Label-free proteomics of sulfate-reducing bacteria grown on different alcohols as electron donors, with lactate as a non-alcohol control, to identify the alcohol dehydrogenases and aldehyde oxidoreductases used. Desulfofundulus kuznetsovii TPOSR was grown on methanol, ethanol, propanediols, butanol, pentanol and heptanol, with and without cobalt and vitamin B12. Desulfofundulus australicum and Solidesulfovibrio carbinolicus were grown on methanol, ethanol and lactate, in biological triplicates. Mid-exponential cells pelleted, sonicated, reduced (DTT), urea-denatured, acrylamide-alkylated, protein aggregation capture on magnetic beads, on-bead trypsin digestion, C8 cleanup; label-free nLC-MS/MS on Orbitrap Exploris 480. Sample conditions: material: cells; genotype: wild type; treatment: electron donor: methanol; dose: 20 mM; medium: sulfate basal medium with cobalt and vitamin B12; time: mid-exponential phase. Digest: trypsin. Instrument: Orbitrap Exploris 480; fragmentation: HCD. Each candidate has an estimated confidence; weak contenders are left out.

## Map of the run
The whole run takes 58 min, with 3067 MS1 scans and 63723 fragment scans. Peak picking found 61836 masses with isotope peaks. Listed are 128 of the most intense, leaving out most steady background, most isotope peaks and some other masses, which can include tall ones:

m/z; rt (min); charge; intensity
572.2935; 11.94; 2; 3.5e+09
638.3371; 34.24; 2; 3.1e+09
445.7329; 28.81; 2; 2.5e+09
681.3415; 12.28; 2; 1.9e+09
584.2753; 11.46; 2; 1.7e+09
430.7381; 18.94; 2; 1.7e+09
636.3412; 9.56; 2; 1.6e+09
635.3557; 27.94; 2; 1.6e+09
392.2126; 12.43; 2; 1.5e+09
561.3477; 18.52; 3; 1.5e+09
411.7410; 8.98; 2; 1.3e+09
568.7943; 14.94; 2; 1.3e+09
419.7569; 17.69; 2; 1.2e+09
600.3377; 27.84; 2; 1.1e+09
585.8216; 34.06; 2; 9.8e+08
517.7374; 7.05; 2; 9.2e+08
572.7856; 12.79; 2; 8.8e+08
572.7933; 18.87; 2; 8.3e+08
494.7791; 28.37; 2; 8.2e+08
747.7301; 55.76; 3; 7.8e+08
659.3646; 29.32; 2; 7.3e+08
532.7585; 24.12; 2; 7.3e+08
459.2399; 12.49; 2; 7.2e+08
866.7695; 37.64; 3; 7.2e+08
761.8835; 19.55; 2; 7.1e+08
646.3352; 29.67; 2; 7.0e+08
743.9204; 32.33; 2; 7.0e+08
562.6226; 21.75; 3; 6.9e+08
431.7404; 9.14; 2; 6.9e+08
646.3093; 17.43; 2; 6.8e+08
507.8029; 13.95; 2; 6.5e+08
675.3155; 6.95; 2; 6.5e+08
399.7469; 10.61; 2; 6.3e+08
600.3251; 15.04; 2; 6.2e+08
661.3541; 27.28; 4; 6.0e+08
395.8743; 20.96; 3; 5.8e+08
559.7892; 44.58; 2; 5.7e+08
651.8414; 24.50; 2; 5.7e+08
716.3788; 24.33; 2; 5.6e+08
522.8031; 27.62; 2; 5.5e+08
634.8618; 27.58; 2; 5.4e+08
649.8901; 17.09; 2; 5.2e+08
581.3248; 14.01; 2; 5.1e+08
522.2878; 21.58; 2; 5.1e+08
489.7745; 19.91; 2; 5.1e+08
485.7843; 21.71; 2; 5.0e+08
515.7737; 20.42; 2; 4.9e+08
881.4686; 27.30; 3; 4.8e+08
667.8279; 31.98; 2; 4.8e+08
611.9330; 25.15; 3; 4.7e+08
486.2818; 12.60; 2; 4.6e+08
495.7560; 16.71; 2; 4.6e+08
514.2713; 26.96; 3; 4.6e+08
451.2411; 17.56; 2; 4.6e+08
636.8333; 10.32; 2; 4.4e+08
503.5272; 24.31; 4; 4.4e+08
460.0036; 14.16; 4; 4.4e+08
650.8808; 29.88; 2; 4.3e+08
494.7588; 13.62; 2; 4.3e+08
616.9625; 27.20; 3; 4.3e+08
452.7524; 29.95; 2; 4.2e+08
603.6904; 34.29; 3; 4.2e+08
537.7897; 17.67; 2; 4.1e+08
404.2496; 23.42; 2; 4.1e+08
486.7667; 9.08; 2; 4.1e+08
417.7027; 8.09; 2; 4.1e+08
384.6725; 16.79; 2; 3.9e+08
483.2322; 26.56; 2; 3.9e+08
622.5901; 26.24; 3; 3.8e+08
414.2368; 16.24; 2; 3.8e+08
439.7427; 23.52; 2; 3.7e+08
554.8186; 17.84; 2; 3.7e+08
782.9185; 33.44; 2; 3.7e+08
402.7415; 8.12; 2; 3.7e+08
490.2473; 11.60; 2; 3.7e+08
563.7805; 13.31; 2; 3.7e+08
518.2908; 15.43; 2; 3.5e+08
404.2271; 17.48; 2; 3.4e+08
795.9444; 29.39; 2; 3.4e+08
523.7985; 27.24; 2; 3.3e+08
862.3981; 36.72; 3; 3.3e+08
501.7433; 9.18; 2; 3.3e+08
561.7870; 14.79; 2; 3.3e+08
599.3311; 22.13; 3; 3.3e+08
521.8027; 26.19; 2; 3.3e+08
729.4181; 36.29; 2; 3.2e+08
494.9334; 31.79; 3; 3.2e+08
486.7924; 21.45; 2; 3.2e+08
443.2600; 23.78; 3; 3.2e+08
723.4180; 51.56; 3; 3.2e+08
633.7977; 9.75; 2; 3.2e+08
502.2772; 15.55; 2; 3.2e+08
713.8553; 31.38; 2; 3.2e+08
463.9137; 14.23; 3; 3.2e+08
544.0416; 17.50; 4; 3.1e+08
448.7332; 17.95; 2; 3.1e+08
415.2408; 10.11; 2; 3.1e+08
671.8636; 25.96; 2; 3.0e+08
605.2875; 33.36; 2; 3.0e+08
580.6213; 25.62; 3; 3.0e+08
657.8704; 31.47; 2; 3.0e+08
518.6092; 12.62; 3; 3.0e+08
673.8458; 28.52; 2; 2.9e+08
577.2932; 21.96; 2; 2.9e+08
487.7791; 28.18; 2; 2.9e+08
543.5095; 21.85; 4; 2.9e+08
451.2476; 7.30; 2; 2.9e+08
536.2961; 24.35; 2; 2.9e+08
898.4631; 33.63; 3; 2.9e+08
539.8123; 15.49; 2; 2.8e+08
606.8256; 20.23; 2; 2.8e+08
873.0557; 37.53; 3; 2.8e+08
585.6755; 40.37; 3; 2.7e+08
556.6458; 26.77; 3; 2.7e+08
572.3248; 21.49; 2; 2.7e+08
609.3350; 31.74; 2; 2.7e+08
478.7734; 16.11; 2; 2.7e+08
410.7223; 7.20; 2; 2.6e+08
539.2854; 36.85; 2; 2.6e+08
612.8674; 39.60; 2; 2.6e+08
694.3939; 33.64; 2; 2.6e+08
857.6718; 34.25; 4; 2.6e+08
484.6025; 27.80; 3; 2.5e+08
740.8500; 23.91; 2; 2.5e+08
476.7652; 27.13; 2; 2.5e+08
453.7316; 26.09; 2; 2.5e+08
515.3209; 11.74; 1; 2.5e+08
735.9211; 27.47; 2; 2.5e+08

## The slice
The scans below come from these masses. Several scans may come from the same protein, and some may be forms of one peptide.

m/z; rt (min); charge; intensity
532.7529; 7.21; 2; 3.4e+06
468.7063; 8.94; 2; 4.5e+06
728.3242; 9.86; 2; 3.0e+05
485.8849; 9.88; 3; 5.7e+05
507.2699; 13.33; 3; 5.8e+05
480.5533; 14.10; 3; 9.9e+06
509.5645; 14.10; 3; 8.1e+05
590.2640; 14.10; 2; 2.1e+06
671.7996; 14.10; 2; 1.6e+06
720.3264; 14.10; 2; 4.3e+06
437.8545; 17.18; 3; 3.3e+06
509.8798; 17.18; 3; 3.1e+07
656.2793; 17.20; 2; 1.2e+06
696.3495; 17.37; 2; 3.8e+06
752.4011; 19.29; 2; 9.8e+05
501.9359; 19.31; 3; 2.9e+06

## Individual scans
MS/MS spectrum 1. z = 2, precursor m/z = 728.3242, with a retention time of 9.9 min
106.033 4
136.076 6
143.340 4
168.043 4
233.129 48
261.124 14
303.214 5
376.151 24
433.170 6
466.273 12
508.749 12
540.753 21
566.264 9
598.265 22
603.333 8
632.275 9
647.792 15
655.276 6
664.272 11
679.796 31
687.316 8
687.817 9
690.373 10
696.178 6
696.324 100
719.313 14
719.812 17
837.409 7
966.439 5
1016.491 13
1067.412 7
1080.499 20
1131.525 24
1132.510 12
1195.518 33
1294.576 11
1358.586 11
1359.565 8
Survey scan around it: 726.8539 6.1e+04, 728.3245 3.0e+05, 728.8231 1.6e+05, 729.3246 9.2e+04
Peak assignments: 303.21 -> y2 +RK | 466.27 -> y3 +Y | 603.33 -> y4 +H | 690.37 -> y5 +S | 837.41 -> y6 +M(+15.99) | 966.44 -> y7 +E | 1080.50 -> y9 +GG | 540.75 -> y9^2 | 1195.52 -> y10 +D | 598.27 -> y10^2 | 1358.59 -> y11 +Y | 679.80 -> y11^2 | 261.12 -> b2 +PY | 376.15 -> b3 +D | 433.17 -> b4 +G | 655.28 -> b11^2 | 1016.49 -> y9-CH4SO | 508.75 -> y9-CH4SO^2 | 1131.53 -> y10-CH4SO | 566.26 -> y10-CH4SO^2 | 647.79 -> y11-CH4SO^2 | 233.13 -> a2 | 696.32 -> parent-CH4SO^2 | 719.31 -> parent-H2O^2 | 719.81 -> parent-NH3^2 | 136.08 -> immonium Y
Candidate: PYDGGEM(+15.99)SHYRK, probability 0.98
Source protein: NADH:ubiquinone oxidoreductase (C3Y92_00840, A0A4V0YQC9, Solidesulfovibrio carbinolicus)

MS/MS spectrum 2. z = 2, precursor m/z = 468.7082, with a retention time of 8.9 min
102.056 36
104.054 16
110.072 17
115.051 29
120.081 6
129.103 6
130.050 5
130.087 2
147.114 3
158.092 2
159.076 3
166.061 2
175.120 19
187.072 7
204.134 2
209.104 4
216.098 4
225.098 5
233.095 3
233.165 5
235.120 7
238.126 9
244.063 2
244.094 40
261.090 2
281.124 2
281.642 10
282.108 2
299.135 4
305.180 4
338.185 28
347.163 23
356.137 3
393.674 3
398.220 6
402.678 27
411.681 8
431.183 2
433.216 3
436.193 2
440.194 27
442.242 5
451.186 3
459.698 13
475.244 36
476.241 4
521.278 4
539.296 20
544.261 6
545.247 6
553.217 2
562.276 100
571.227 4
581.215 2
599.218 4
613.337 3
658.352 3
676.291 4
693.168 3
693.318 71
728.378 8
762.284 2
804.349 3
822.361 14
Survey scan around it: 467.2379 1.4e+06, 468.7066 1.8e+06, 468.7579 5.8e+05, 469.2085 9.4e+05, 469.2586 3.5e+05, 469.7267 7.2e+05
Peak assignments: 175.12 -> y1 +R | 338.19 -> y2 +Y | 475.24 -> y3 +H | 562.28 -> y4 +S | 281.64 -> y4^2 | 693.32 -> y5 +M | 347.16 -> y5^2 | 822.36 -> y6 +E | 411.68 -> y6^2 | 440.19 -> y7^2 +G | 115.05 -> b2 +GG | 244.09 -> b3 +E | 158.09 -> y1-NH3 | 544.26 -> y4-H2O | 545.25 -> y4-NH3 | 676.29 -> y5-NH3 | 804.35 -> y6-H2O | 402.68 -> y6-H2O^2 | 581.22 -> b6-H2O | 216.10 -> a3 | 459.70 -> parent-H2O^2 | 159.08 -> internal-GE-CO | 187.07 -> internal-GE | 225.10 -> internal-SH | 233.10 -> internal-EM-CO | 261.09 -> internal-EM | 102.06 -> immonium E | 104.05 -> immonium M | 110.07 -> immonium H
Candidate: GGEMSHYR, probability 0.99
Source protein: NADH:ubiquinone oxidoreductase (C3Y92_00840, A0A4V0YQC9, Solidesulfovibrio carbinolicus)

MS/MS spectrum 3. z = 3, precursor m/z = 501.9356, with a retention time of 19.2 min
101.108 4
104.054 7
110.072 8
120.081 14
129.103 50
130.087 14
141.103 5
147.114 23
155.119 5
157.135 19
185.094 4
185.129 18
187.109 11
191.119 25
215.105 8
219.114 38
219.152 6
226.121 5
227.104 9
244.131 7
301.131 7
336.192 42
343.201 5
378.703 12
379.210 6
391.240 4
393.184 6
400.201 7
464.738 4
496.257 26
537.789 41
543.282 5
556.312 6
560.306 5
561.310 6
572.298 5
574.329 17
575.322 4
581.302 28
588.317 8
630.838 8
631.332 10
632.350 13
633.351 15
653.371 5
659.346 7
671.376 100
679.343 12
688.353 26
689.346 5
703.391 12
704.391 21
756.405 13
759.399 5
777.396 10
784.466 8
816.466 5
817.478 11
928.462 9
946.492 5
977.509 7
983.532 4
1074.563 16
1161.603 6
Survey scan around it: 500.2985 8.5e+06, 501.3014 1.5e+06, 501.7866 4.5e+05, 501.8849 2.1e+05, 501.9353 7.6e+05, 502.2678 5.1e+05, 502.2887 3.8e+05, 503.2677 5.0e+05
Peak assignments: 147.11 -> y1 +K | 393.18 -> y3 +MD | 777.40 -> y6 +IRD | 977.51 -> y8 +SI | 1074.56 -> y9 +P | 537.79 -> y9^2 | 1161.60 -> y10 +S | 581.30 -> y10^2 | 630.84 -> y11^2 +V | 688.35 -> y12^2 +D | 244.13 -> b2 +KD | 343.20 -> b3 +V | 556.31 -> b10^2 | 679.34 -> b12^2 +MD | 129.10 -> y1-H2O | 130.09 -> y1-NH3 | 572.30 -> y10-H2O^2 | 226.12 -> b2-H2O | 227.10 -> b2-NH3 | 101.11 -> a1 | 496.26 -> parent-NH3^3 | 104.05 -> immonium M
Candidate: KDVSPSIIRDMDK, probability 0.99
Source protein: NADH:ubiquinone oxidoreductase (C3Y92_00840, A0A4V0YQC9, Solidesulfovibrio carbinolicus)

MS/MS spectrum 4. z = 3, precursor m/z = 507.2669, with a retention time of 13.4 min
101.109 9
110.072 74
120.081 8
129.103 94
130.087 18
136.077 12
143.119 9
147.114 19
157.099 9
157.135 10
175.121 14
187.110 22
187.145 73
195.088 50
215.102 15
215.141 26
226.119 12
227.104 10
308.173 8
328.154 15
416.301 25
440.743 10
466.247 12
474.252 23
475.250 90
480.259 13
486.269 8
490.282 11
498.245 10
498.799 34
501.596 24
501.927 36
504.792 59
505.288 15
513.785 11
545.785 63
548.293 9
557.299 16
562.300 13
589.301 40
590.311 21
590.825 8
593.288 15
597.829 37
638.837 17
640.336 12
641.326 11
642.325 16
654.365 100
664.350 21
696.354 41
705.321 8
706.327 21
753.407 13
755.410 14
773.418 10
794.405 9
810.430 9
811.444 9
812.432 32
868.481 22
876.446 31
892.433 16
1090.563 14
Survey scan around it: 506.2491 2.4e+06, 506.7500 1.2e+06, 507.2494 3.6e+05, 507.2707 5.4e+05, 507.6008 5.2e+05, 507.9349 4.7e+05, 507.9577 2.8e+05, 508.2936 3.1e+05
Compared with scan 3, the neutral mass is about 15.99 Da heavier. Recurring here: scan 3's y1. Shifted by that mass, divided by the ion's charge: that scan's y9 to 1090.56, y9^2 to 545.79, y10^2 to 589.30, y11^2 to 638.84, y12^2 to 696.35.
Peak assignments: 147.11 -> y1 +K | 1090.56 -> y9 | 545.79 -> y9^2 | 589.30 -> y10^2 +S | 638.84 -> y11^2 +V | 696.35 -> y12^2 +D | 498.80 -> b9^2 | 129.10 -> y1-H2O | 130.09 -> y1-NH3 | 513.79 -> y9-CH4SO^2 | 557.30 -> y10-CH4SO^2 | 664.35 -> y12-CH4SO^2 | 226.12 -> b2-H2O | 227.10 -> b2-NH3 | 490.28 -> b9-NH3^2 | 101.11 -> a1 | 501.60 -> parent-NH3^3 | 501.93 -> parent-NH3^3 13C
Candidate: KDVSPSIIRDM(+15.99)DK, probability 0.99
Source protein: NADH:ubiquinone oxidoreductase (C3Y92_00840, A0A4V0YQC9, Solidesulfovibrio carbinolicus)

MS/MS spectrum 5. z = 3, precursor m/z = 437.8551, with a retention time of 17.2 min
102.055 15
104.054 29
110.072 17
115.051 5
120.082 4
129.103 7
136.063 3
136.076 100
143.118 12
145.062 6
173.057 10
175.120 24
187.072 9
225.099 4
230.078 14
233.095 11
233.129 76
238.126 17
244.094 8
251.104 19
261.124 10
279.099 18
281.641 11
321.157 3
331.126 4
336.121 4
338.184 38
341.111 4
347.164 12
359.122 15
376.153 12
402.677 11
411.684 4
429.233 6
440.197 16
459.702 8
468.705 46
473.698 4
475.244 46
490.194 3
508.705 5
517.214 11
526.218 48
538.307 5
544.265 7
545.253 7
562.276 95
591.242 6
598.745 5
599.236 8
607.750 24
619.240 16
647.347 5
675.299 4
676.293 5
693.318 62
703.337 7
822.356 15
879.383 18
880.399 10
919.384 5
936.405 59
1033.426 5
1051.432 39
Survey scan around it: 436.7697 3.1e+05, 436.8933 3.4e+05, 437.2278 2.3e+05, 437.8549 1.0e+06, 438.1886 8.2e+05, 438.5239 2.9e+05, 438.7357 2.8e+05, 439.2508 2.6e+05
Compared with scan 2, this peptide measures about 375.14 Da heavier. The peaks in common include scan 2's y3, y4, y4^2, y5, y5^2, y6, y6^2 and y7^2. Moved by the same mass: that scan's b2 to 490.19 (b5 here), b3 to 619.24 (b6 here).
Peak assignments: 175.12 -> y1 +R | 338.18 -> y2 +Y | 475.24 -> y3 +H | 238.13 -> y3^2 | 562.28 -> y4 +S | 281.64 -> y4^2 | 693.32 -> y5 +M | 347.16 -> y5^2 | 822.36 -> y6 +E | 411.68 -> y6^2 | 879.38 -> y7 +G | 440.20 -> y7^2 | 936.41 -> y8 +G | 468.71 -> y8^2 | 1051.43 -> y9 +D | 526.22 -> y9^2 | 607.75 -> y10^2 +Y | 261.12 -> b2 +PY | 376.15 -> b3 +D | 490.19 -> b5 +GG | 619.24 -> b6 +E | 321.16 -> y2-NH3 | 544.27 -> y4-H2O | 545.25 -> y4-NH3 | 676.29 -> y5-NH3 | 402.68 -> y6-H2O^2 | 919.38 -> y8-NH3 | 459.70 -> y8-H2O^2 | 1033.43 -> y9-H2O | 517.21 -> y9-H2O^2 | 598.75 -> y10-H2O^2 | 599.24 -> y10-NH3^2 | 233.13 -> a2 | 591.24 -> a6 | 115.05 -> internal-GG | 145.06 -> internal-DG-CO | 173.06 -> internal-DG | 187.07 -> internal-GE | 225.10 -> internal-SH | 230.08 -> internal-DGG | 244.09 -> internal-GGE | 251.10 -> internal-YD-CO | 279.10 -> internal-YD | 336.12 -> internal-YDG | 359.12 -> internal-DGGE | 102.06 -> immonium E | 104.05 -> immonium M | 110.07 -> immonium H | 136.08 -> immonium Y
Candidate: PYDGGEMSHYR, probability 0.99
Source protein: NADH:ubiquinone oxidoreductase (C3Y92_00840, A0A4V0YQC9, Solidesulfovibrio carbinolicus)

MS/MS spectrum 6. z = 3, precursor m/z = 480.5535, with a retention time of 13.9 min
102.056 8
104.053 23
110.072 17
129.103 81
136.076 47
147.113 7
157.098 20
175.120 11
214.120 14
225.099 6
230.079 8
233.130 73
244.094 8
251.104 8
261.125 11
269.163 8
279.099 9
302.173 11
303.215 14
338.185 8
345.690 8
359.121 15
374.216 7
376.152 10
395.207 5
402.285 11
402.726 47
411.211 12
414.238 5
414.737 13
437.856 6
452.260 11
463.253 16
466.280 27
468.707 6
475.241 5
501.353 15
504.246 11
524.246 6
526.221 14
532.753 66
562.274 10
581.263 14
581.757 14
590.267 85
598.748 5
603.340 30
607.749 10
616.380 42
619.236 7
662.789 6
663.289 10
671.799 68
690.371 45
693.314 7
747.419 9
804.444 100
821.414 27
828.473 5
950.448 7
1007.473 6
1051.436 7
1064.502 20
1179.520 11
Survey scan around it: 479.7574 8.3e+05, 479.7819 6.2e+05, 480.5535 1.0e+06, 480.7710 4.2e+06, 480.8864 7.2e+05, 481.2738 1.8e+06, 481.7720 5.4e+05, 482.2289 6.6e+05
Relative to scan 1, this peptide measures about 16.00 Da lighter. Recurring here: that scan's b2, b3, y2, y3, y4 and y5. Shifted by that mass, divided by the ion's charge: scan 1's y6 to 821.41, y7 to 950.45, y9 to 1064.50, y9^2 to 532.75, y10 to 1179.52.
Peak assignments: 147.11 -> y1 +K | 303.22 -> y2 +R | 466.28 -> y3 +Y | 603.34 -> y4 +H | 302.17 -> y4^2 | 690.37 -> y5 +S | 345.69 -> y5^2 | 821.41 -> y6 +M | 411.21 -> y6^2 | 950.45 -> y7 +E | 1007.47 -> y8 +G | 504.25 -> y8^2 | 1064.50 -> y9 +G | 532.75 -> y9^2 | 1179.52 -> y10 +D | 590.27 -> y10^2 | 671.80 -> y11^2 +Y | 261.13 -> b2 +PY | 376.15 -> b3 +D | 619.24 -> b6 +GGE | 129.10 -> y1-H2O | 581.26 -> y10-H2O^2 | 581.76 -> y10-NH3^2 | 662.79 -> y11-H2O^2 | 663.29 -> y11-NH3^2 | 233.13 -> a2 | 225.10 -> internal-SH | 230.08 -> internal-DGG | 244.09 -> internal-GGE | 251.10 -> internal-YD-CO | 279.10 -> internal-YD | 359.12 -> internal-DGGE | 102.06 -> immonium E | 104.05 -> immonium M | 110.07 -> immonium H | 136.08 -> immonium Y
Candidate: PYDGGEMSHYRK, probability 0.99
Source protein: NADH:ubiquinone oxidoreductase (C3Y92_00840, A0A4V0YQC9, Solidesulfovibrio carbinolicus)

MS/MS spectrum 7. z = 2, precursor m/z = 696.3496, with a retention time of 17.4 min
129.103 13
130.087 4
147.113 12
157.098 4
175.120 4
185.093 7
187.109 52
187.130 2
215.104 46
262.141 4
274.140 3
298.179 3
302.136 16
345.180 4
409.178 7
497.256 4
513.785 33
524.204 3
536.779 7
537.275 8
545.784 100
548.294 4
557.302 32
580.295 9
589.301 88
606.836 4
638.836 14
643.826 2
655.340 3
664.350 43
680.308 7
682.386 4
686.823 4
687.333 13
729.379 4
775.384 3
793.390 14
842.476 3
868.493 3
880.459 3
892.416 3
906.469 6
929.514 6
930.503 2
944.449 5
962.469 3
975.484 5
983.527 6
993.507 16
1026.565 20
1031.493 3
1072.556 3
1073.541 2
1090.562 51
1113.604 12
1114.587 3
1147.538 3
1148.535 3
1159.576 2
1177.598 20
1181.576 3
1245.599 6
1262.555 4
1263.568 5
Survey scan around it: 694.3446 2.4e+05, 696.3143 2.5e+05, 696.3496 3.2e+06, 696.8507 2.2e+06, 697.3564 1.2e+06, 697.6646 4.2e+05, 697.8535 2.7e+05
Against scan 4, the neutral mass is about 128.09 Da lighter. Shared peaks include scan 4's y1, y9, y9^2, y10^2 and y11^2.
Peak assignments: 147.11 -> y1 +K | 262.14 -> y2 +D | 409.18 -> y3 +M(+15.99) | 524.20 -> y4 +D | 680.31 -> y5 +R | 793.39 -> y6 +I | 906.47 -> y7 +I | 993.51 -> y8 +S | 497.26 -> y8^2 | 1090.56 -> y9 +P | 545.78 -> y9^2 | 1177.60 -> y10 +S | 589.30 -> y10^2 | 638.84 -> y11^2 +V | 215.10 -> b2 +DV | 302.14 -> b3 +S | 868.49 -> b8 | 983.53 -> b9 +D | 129.10 -> y1-H2O | 130.09 -> y1-NH3 | 345.18 -> y3-CH4SO | 775.38 -> y6-H2O | 842.48 -> y7-CH4SO | 929.51 -> y8-CH4SO | 1026.57 -> y9-CH4SO | 1072.56 -> y9-H2O | 1073.54 -> y9-NH3 | 513.79 -> y9-CH4SO^2 | 536.78 -> y9-H2O^2 | 537.28 -> y9-NH3^2 | 1159.58 -> y10-H2O | 557.30 -> y10-CH4SO^2 | 580.30 -> y10-H2O^2 | 606.84 -> y11-CH4SO^2 | 187.11 -> a2 | 274.14 -> a3 | 664.35 -> parent-CH4SO^2 | 157.10 -> internal-SP-CO | 185.09 -> internal-SP | 298.18 -> internal-PSI
Candidate: DVSPSIIRDM(+15.99)DK, probability 0.99
Source protein: NADH:ubiquinone oxidoreductase (C3Y92_00840, A0A4V0YQC9, Solidesulfovibrio carbinolicus)

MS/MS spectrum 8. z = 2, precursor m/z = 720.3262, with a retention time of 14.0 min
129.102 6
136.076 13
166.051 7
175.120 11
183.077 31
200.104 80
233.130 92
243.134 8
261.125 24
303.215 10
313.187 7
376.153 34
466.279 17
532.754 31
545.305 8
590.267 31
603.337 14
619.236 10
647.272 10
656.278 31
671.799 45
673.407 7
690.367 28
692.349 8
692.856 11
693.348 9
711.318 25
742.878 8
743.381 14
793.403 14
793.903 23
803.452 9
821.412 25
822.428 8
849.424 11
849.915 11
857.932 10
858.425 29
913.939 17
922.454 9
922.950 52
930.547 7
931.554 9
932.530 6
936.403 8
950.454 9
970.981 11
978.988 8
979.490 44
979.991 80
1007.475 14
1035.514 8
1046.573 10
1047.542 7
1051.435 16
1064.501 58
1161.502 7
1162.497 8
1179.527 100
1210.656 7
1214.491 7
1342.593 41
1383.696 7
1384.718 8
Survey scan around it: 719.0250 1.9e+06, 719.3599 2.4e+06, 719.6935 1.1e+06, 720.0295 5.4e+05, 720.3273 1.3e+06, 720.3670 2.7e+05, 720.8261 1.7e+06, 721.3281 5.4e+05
Same neutral mass as scan 6, at another charge and at about the same time. Recurring here: scan 6's y6, y7, y8, y9, y9^2, y10, y10^2 and y11^2.
Peak assignments: 303.22 -> y2 +RK | 466.28 -> y3 +Y | 603.34 -> y4 +H | 690.37 -> y5 +S | 821.41 -> y6 +M | 950.45 -> y7 +E | 1007.48 -> y8 +G | 1064.50 -> y9 +G | 532.75 -> y9^2 | 1179.53 -> y10 +D | 590.27 -> y10^2 | 1342.59 -> y11 +Y | 671.80 -> y11^2 | 261.13 -> b2 +PY | 376.15 -> b3 +D | 619.24 -> b6 +GGE | 647.27 -> b11^2 | 129.10 -> y1-H2O | 1162.50 -> y10-NH3 | 233.13 -> a2 | 711.32 -> parent-H2O^2 | 136.08 -> immonium Y
Candidate: PYDGGEMSHYRK, probability 0.99
Source protein: NADH:ubiquinone oxidoreductase (C3Y92_00840, A0A4V0YQC9, Solidesulfovibrio carbinolicus)

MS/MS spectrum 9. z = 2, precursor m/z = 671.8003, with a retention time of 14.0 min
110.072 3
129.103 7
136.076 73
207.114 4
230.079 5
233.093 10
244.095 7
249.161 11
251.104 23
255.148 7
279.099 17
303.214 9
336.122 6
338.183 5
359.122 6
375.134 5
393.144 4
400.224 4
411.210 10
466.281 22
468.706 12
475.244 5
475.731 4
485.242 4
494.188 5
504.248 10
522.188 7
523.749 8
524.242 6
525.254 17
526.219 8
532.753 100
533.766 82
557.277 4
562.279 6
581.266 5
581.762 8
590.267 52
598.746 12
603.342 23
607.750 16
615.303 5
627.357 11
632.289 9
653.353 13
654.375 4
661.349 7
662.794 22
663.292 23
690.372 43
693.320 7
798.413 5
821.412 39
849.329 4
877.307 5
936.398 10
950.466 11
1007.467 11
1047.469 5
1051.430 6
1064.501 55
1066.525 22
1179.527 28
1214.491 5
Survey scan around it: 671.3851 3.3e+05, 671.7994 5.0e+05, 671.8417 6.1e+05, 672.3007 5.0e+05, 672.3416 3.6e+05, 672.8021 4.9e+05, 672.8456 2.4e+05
Compared with scan 8, the neutral mass is about 97.05 Da lighter. The two peak together, so the shorter may have broken off the longer in the ion source. Shared peaks include that scan's y5, y6, y7, y8, y9, y9^2, y10 and y10^2. Moved by the same mass, divided by the ion's charge: that scan's b3 to 279.10 (b2 here), b6 to 522.19 (b5 here), b11^2 to 598.75 (b10^2 here).
Peak assignments: 303.21 -> y2 +RK | 466.28 -> y3 +Y | 603.34 -> y4 +H | 690.37 -> y5 +S | 821.41 -> y6 +M | 411.21 -> y6^2 | 950.47 -> y7 +E | 475.73 -> y7^2 | 1007.47 -> y8 +G | 504.25 -> y8^2 | 1064.50 -> y9 +G | 532.75 -> y9^2 | 1179.53 -> y10 +D | 590.27 -> y10^2 | 279.10 -> b2 +YD | 336.12 -> b3 +G | 393.14 -> b4 +G | 522.19 -> b5 +E | 877.31 -> b8 +MSH | 598.75 -> b10^2 +YR | 129.10 -> y1-H2O | 1047.47 -> y9-NH3 | 523.75 -> y9-H2O^2 | 524.24 -> y9-NH3^2 | 581.27 -> y10-H2O^2 | 581.76 -> y10-NH3^2 | 375.13 -> b4-H2O | 251.10 -> a2 | 494.19 -> a5 | 849.33 -> a8 | 662.79 -> parent-H2O^2 | 663.29 -> parent-NH3^2 | 230.08 -> internal-DGG | 244.10 -> internal-GGE | 359.12 -> internal-DGGE | 110.07 -> immonium H | 136.08 -> immonium Y
Candidate: YDGGEMSHYRK, probability 0.99
Source protein: NADH:ubiquinone oxidoreductase (C3Y92_00840, A0A4V0YQC9, Solidesulfovibrio carbinolicus)

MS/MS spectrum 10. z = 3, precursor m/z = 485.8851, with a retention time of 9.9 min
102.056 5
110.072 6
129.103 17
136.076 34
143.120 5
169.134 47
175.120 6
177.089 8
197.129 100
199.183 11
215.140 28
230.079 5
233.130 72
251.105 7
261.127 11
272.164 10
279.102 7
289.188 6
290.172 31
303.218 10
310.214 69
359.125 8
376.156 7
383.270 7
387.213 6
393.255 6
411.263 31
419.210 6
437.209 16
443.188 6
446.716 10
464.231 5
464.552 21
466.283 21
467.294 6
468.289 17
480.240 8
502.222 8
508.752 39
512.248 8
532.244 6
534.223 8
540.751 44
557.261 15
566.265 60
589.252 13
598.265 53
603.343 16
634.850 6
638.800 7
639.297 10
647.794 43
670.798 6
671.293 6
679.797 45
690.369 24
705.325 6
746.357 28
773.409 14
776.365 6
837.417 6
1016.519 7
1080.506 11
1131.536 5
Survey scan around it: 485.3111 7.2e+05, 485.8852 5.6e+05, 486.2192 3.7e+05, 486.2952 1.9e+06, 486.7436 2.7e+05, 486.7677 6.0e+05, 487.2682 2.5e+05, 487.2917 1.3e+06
The same neutral mass as scan 1, in a different charge state and at about the same time. Shared peaks include scan 1's y3, y4, y5, y6, y9, y9^2, y10^2 and y11^2.
Peak assignments: 303.22 -> y2 +RK | 466.28 -> y3 +Y | 603.34 -> y4 +H | 690.37 -> y5 +S | 837.42 -> y6 +M(+15.99) | 419.21 -> y6^2 | 512.25 -> y8^2 +GE | 1080.51 -> y9 +G | 540.75 -> y9^2 | 598.27 -> y10^2 +D | 679.80 -> y11^2 +Y | 261.13 -> b2 +PY | 376.16 -> b3 +D | 129.10 -> y1-H2O | 773.41 -> y6-CH4SO | 387.21 -> y6-CH4SO^2 | 508.75 -> y9-CH4SO^2 | 532.24 -> y9-NH3^2 | 1131.54 -> y10-CH4SO | 566.27 -> y10-CH4SO^2 | 589.25 -> y10-H2O^2 | 670.80 -> y11-H2O^2 | 671.29 -> y11-NH3^2 | 233.13 -> a2 | 464.55 -> parent-CH4SO^3 | 230.08 -> internal-DGG | 359.13 -> internal-DGGE | 102.06 -> immonium E | 110.07 -> immonium H | 136.08 -> immonium Y
Candidate: PYDGGEM(+15.99)SHYRK, probability 0.99
Source protein: NADH:ubiquinone oxidoreductase (C3Y92_00840, A0A4V0YQC9, Solidesulfovibrio carbinolicus)

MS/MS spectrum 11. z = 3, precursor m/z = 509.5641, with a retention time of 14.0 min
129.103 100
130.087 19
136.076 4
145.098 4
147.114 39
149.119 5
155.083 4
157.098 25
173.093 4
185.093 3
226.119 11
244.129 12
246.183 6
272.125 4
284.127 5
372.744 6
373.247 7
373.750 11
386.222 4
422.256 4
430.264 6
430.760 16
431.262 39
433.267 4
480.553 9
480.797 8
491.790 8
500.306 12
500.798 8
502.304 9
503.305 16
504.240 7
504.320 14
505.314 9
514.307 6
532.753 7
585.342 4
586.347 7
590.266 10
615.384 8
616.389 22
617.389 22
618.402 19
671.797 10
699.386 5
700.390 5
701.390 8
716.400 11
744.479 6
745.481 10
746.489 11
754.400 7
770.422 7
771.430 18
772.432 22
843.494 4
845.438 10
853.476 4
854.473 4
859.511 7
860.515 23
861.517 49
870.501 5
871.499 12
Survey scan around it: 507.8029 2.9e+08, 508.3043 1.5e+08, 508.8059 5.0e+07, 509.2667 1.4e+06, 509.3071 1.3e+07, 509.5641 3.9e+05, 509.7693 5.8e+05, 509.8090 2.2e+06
Relative to scan 6, this peptide measures about 87.03 Da heavier. The two peak together, so the shorter may have broken off the longer in the ion source. The peaks in common include that scan's y1, y8^2, y9^2, y10^2 and y11^2.
Peak assignments: 147.11 -> y1 +K | 504.24 -> y8^2 | 532.75 -> y9^2 +G | 590.27 -> y10^2 +D | 671.80 -> y11^2 +Y | 480.55 -> y12^3 +P | 185.09 -> b2 +SP | 129.10 -> y1-H2O | 130.09 -> y1-NH3 | 157.10 -> a2 | 136.08 -> immonium Y
Candidate: SPYDGGEMSHYRK, probability 0.80
Source protein: NADH:ubiquinone oxidoreductase (C3Y92_00840, A0A4V0YQC9, Solidesulfovibrio carbinolicus), if the peptide is right

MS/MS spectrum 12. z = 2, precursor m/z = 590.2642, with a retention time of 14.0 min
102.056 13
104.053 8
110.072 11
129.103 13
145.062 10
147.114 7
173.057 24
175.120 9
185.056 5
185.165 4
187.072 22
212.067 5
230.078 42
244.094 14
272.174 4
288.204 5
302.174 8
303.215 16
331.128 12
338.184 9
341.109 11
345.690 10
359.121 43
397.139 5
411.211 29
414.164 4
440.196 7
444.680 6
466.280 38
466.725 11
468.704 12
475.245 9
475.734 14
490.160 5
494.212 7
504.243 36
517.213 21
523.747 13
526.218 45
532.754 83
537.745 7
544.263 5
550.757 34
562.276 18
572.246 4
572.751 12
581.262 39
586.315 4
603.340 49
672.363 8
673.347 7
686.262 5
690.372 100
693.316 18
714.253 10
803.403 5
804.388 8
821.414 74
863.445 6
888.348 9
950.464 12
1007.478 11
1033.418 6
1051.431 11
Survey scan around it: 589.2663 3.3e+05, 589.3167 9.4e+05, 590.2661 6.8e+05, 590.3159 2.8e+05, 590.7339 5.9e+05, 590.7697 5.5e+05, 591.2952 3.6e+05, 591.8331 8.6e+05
Relative to scan 9, the neutral mass is about 163.07 Da lighter. The two peak together, so the shorter may have broken off the longer in the ion source. Shared peaks include that scan's y5, y6, y6^2, y7, y7^2, y8, y8^2 and y9^2. Moved by the same mass, divided by the ion's charge: that scan's b4 to 230.08 (b3 here), b5 to 359.12 (b4 here), b10^2 to 517.21 (b9^2 here).
Peak assignments: 147.11 -> y1 +K | 303.22 -> y2 +R | 466.28 -> y3 +Y | 603.34 -> y4 +H | 690.37 -> y5 +S | 345.69 -> y5^2 | 821.41 -> y6 +M | 411.21 -> y6^2 | 950.46 -> y7 +E | 475.73 -> y7^2 | 1007.48 -> y8 +G | 504.24 -> y8^2 | 532.75 -> y9^2 +G | 173.06 -> b2 +DG | 230.08 -> b3 +G | 359.12 -> b4 +E | 490.16 -> b5 +M | 714.25 -> b7 +SH | 1033.42 -> b9 +YR | 517.21 -> b9^2 | 129.10 -> y1-H2O | 586.32 -> y4-NH3 | 672.36 -> y5-H2O | 673.35 -> y5-NH3 | 803.40 -> y6-H2O | 804.39 -> y6-NH3 | 466.73 -> y7-H2O^2 | 523.75 -> y9-H2O^2 | 212.07 -> b3-H2O | 341.11 -> b4-H2O | 145.06 -> a2 | 331.13 -> a4 | 686.26 -> a7 | 581.26 -> parent-H2O^2 | 187.07 -> internal-GE | 244.09 -> internal-GGE | 544.26 -> internal-SHYR | 102.06 -> immonium E | 104.05 -> immonium M | 110.07 -> immonium H
Candidate: DGGEMSHYRK, probability 0.99
Source protein: NADH:ubiquinone oxidoreductase (C3Y92_00840, A0A4V0YQC9, Solidesulfovibrio carbinolicus)

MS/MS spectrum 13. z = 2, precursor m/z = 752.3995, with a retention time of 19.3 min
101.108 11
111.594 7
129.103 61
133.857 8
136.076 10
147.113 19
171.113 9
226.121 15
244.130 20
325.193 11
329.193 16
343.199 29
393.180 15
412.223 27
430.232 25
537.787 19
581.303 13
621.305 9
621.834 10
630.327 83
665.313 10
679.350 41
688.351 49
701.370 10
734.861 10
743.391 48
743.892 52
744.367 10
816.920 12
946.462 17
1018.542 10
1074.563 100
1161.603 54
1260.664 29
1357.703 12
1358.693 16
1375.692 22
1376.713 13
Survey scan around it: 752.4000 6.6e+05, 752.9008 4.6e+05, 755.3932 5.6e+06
The same neutral mass as scan 3, in a different charge state and at about the same time. Shared peaks include that scan's b12^2, y1, y3, y9, y9^2, y10, y10^2 and y12^2.
Peak assignments: 147.11 -> y1 +K | 393.18 -> y3 +MD | 1074.56 -> y9 | 537.79 -> y9^2 | 1161.60 -> y10 +S | 581.30 -> y10^2 | 1260.66 -> y11 +V | 1375.69 -> y12 +D | 688.35 -> y12^2 | 244.13 -> b2 +KD | 343.20 -> b3 +V | 430.23 -> b4 +S | 621.83 -> b11^2 | 1357.70 -> b12 +D | 679.35 -> b12^2 | 129.10 -> y1-H2O | 226.12 -> b2-H2O | 325.19 -> b3-H2O | 412.22 -> b4-H2O | 101.11 -> a1 | 743.39 -> parent-H2O^2 | 743.89 -> parent-NH3^2
Candidate: KDVSPSIIRDMDK, probability 0.99
Source protein: NADH:ubiquinone oxidoreductase (C3Y92_00840, A0A4V0YQC9, Solidesulfovibrio carbinolicus)

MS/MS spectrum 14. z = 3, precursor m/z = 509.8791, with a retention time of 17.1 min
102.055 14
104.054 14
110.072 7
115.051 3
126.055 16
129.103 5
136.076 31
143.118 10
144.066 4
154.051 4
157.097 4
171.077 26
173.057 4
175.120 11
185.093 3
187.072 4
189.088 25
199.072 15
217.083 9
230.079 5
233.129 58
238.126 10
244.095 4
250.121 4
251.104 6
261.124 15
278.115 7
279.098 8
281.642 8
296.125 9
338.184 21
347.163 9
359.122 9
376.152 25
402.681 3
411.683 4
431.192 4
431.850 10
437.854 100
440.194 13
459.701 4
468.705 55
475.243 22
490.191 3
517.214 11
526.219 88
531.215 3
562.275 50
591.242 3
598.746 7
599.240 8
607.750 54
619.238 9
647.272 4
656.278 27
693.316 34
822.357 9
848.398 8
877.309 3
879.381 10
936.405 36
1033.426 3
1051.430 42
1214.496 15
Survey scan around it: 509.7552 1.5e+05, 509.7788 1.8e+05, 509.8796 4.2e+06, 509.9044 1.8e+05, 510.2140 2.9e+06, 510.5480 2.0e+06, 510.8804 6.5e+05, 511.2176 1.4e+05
Compared with scan 5, this peptide measures about 216.07 Da heavier. The two peak together, so the shorter may have broken off the longer in the ion source. The peaks in common include that scan's y6^2, y7, y7^2, y8, y8^2, y9, y9^2 and y10^2.
Peak assignments: 175.12 -> y1 +R | 338.18 -> y2 +Y | 475.24 -> y3 +H | 238.13 -> y3^2 | 562.28 -> y4 +S | 281.64 -> y4^2 | 693.32 -> y5 +M | 347.16 -> y5^2 | 822.36 -> y6 +E | 411.68 -> y6^2 | 879.38 -> y7 +G | 440.19 -> y7^2 | 936.41 -> y8 +G | 468.71 -> y8^2 | 1051.43 -> y9 +D | 526.22 -> y9^2 | 1214.50 -> y10 +Y | 607.75 -> y10^2 | 656.28 -> y11^2 +P | 437.85 -> y11^3 | 217.08 -> b2 +ES | 402.68 -> y6-H2O^2 | 431.19 -> y7-H2O^2 | 459.70 -> y8-H2O^2 | 1033.43 -> y9-H2O | 517.21 -> y9-H2O^2 | 598.75 -> y10-H2O^2 | 599.24 -> y10-NH3^2 | 647.27 -> y11-H2O^2 | 199.07 -> b2-H2O | 296.13 -> b3-H2O | 102.06 -> a1 | 189.09 -> a2 | 115.05 -> internal-GG | 157.10 -> internal-SP-CO | 173.06 -> internal-DG | 185.09 -> internal-SP | 187.07 -> internal-GE | 230.08 -> internal-DGG | 233.13 -> internal-PY-CO | 244.10 -> internal-GGE | 251.10 -> internal-YD-CO | 261.12 -> internal-PY | 279.10 -> internal-YD | 359.12 -> internal-DGGE | 376.15 -> internal-PYD | 619.24 -> internal-PYDGGE | 104.05 -> immonium M | 110.07 -> immonium H | 136.08 -> immonium Y
Candidate: ESPYDGGEMSHYR, probability 0.99
Source protein: NADH:ubiquinone oxidoreductase (C3Y92_00840, A0A4V0YQC9, Solidesulfovibrio carbinolicus)

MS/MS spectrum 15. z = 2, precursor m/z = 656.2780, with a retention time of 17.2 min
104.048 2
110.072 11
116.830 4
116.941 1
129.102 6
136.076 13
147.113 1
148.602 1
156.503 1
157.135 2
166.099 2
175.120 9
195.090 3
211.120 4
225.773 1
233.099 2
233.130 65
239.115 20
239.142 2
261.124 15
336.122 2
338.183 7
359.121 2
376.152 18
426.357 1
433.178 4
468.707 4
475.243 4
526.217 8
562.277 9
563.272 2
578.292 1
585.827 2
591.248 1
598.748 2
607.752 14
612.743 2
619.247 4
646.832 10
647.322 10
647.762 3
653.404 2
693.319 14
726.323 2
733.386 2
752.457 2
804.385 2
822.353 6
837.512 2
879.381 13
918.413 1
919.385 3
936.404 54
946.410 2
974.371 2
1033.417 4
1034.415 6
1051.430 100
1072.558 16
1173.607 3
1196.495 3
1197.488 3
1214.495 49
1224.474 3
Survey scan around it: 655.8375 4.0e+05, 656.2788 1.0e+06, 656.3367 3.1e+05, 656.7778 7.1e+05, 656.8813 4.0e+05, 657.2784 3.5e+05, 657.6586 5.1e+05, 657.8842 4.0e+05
The same neutral mass as scan 5, at another charge and at about the same time. Shared peaks include scan 5's y5, y6, y7, y8, y8^2, y9, y9^2 and y10^2.
Peak assignments: 175.12 -> y1 +R | 338.18 -> y2 +Y | 475.24 -> y3 +H | 562.28 -> y4 +S | 693.32 -> y5 +M | 822.35 -> y6 +E | 879.38 -> y7 +G | 936.40 -> y8 +G | 468.71 -> y8^2 | 1051.43 -> y9 +D | 526.22 -> y9^2 | 1214.50 -> y10 +Y | 607.75 -> y10^2 | 261.12 -> b2 +PY | 376.15 -> b3 +D | 433.18 -> b4 +G | 974.37 -> b9 | 919.39 -> y8-NH3 | 1033.42 -> y9-H2O | 1196.50 -> y10-H2O | 598.75 -> y10-H2O^2 | 233.13 -> a2 | 647.76 -> parent-NH3^2 | 336.12 -> internal-YDG | 359.12 -> internal-DGGE | 110.07 -> immonium H | 136.08 -> immonium Y
Candidate: PYDGGEMSHYR, probability 0.99
Source protein: NADH:ubiquinone oxidoreductase (C3Y92_00840, A0A4V0YQC9, Solidesulfovibrio carbinolicus)

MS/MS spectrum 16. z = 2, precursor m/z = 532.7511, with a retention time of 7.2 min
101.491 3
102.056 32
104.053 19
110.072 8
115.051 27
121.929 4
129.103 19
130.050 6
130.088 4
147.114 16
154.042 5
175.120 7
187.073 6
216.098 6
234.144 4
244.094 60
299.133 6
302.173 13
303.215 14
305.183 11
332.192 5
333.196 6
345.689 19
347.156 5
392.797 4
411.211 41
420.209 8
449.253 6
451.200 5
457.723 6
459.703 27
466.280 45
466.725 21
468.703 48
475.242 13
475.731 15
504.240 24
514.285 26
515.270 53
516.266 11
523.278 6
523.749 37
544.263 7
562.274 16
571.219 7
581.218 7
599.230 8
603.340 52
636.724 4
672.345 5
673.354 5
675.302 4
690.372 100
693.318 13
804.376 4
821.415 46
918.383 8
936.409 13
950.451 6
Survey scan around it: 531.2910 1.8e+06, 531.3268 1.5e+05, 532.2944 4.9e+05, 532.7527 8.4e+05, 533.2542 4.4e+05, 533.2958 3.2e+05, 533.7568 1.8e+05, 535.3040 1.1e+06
Relative to scan 12, this peptide measures about 115.03 Da lighter. Shared peaks include scan 12's y4, y5, y5^2, y6, y6^2, y7, y7^2 and y8^2. Shifted by that mass, divided by the ion's charge: scan 12's b3 to 115.05 (b2 here), b4 to 244.09 (b3 here), b7 to 599.23 (b6 here), b9^2 to 459.70 (b8^2 here).
Peak assignments: 147.11 -> y1 +K | 303.22 -> y2 +R | 466.28 -> y3 +Y | 603.34 -> y4 +H | 302.17 -> y4^2 | 690.37 -> y5 +S | 345.69 -> y5^2 | 821.42 -> y6 +M | 411.21 -> y6^2 | 950.45 -> y7 +E | 475.73 -> y7^2 | 504.24 -> y8^2 +G | 115.05 -> b2 +GG | 244.09 -> b3 +E | 599.23 -> b6 +MSH | 459.70 -> b8^2 +YR | 129.10 -> y1-H2O | 130.09 -> y1-NH3 | 449.25 -> y3-NH3 | 466.73 -> y7-H2O^2 | 581.22 -> b6-H2O | 216.10 -> a3 | 523.75 -> parent-H2O^2 | 187.07 -> internal-GE | 544.26 -> internal-SHYR | 102.06 -> immonium E | 104.05 -> immonium M | 110.07 -> immonium H
Candidate: GGEMSHYRK, probability 0.99
Source protein: NADH:ubiquinone oxidoreductase (C3Y92_00840, A0A4V0YQC9, Solidesulfovibrio carbinolicus)

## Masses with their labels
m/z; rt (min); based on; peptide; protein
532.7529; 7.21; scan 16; GGEMSHYRK; NADH:ubiquinone oxidoreductase (A0A4V0YQC9)
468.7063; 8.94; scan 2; GGEMSHYR; NADH:ubiquinone oxidoreductase (A0A4V0YQC9)
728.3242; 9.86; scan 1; PYDGGEM(+15.99)SHYRK; NADH:ubiquinone oxidoreductase (A0A4V0YQC9)
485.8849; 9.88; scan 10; PYDGGEM(+15.99)SHYRK; NADH:ubiquinone oxidoreductase (A0A4V0YQC9)
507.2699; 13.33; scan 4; KDVSPSIIRDM(+15.99)DK; NADH:ubiquinone oxidoreductase (A0A4V0YQC9)
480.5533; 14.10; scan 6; PYDGGEMSHYRK; NADH:ubiquinone oxidoreductase (A0A4V0YQC9)
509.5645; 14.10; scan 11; SPYDGGEMSHYRK (uncertain); NADH:ubiquinone oxidoreductase (A0A4V0YQC9), if the peptide is right
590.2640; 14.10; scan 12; DGGEMSHYRK; NADH:ubiquinone oxidoreductase (A0A4V0YQC9)
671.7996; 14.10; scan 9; YDGGEMSHYRK; NADH:ubiquinone oxidoreductase (A0A4V0YQC9)
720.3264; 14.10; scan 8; PYDGGEMSHYRK; NADH:ubiquinone oxidoreductase (A0A4V0YQC9)
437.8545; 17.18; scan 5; PYDGGEMSHYR; NADH:ubiquinone oxidoreductase (A0A4V0YQC9)
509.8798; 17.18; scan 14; ESPYDGGEMSHYR; NADH:ubiquinone oxidoreductase (A0A4V0YQC9)
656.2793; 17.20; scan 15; PYDGGEMSHYR; NADH:ubiquinone oxidoreductase (A0A4V0YQC9)
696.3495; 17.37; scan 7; DVSPSIIRDM(+15.99)DK; NADH:ubiquinone oxidoreductase (A0A4V0YQC9)
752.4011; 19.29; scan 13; KDVSPSIIRDMDK; NADH:ubiquinone oxidoreductase (A0A4V0YQC9)
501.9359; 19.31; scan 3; KDVSPSIIRDMDK; NADH:ubiquinone oxidoreductase (A0A4V0YQC9)

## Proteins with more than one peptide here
- Scans 1, 2, 3, 4, 5, 6, 7, 8, 9, 10, 12, 13, 14, 15 and 16: 9 peptides of NADH:ubiquinone oxidoreductase (C3Y92_00840, A0A4V0YQC9, Solidesulfovibrio carbinolicus). These scans cover residues 127-152 of its 585 residues. Scan 11 may belong here too.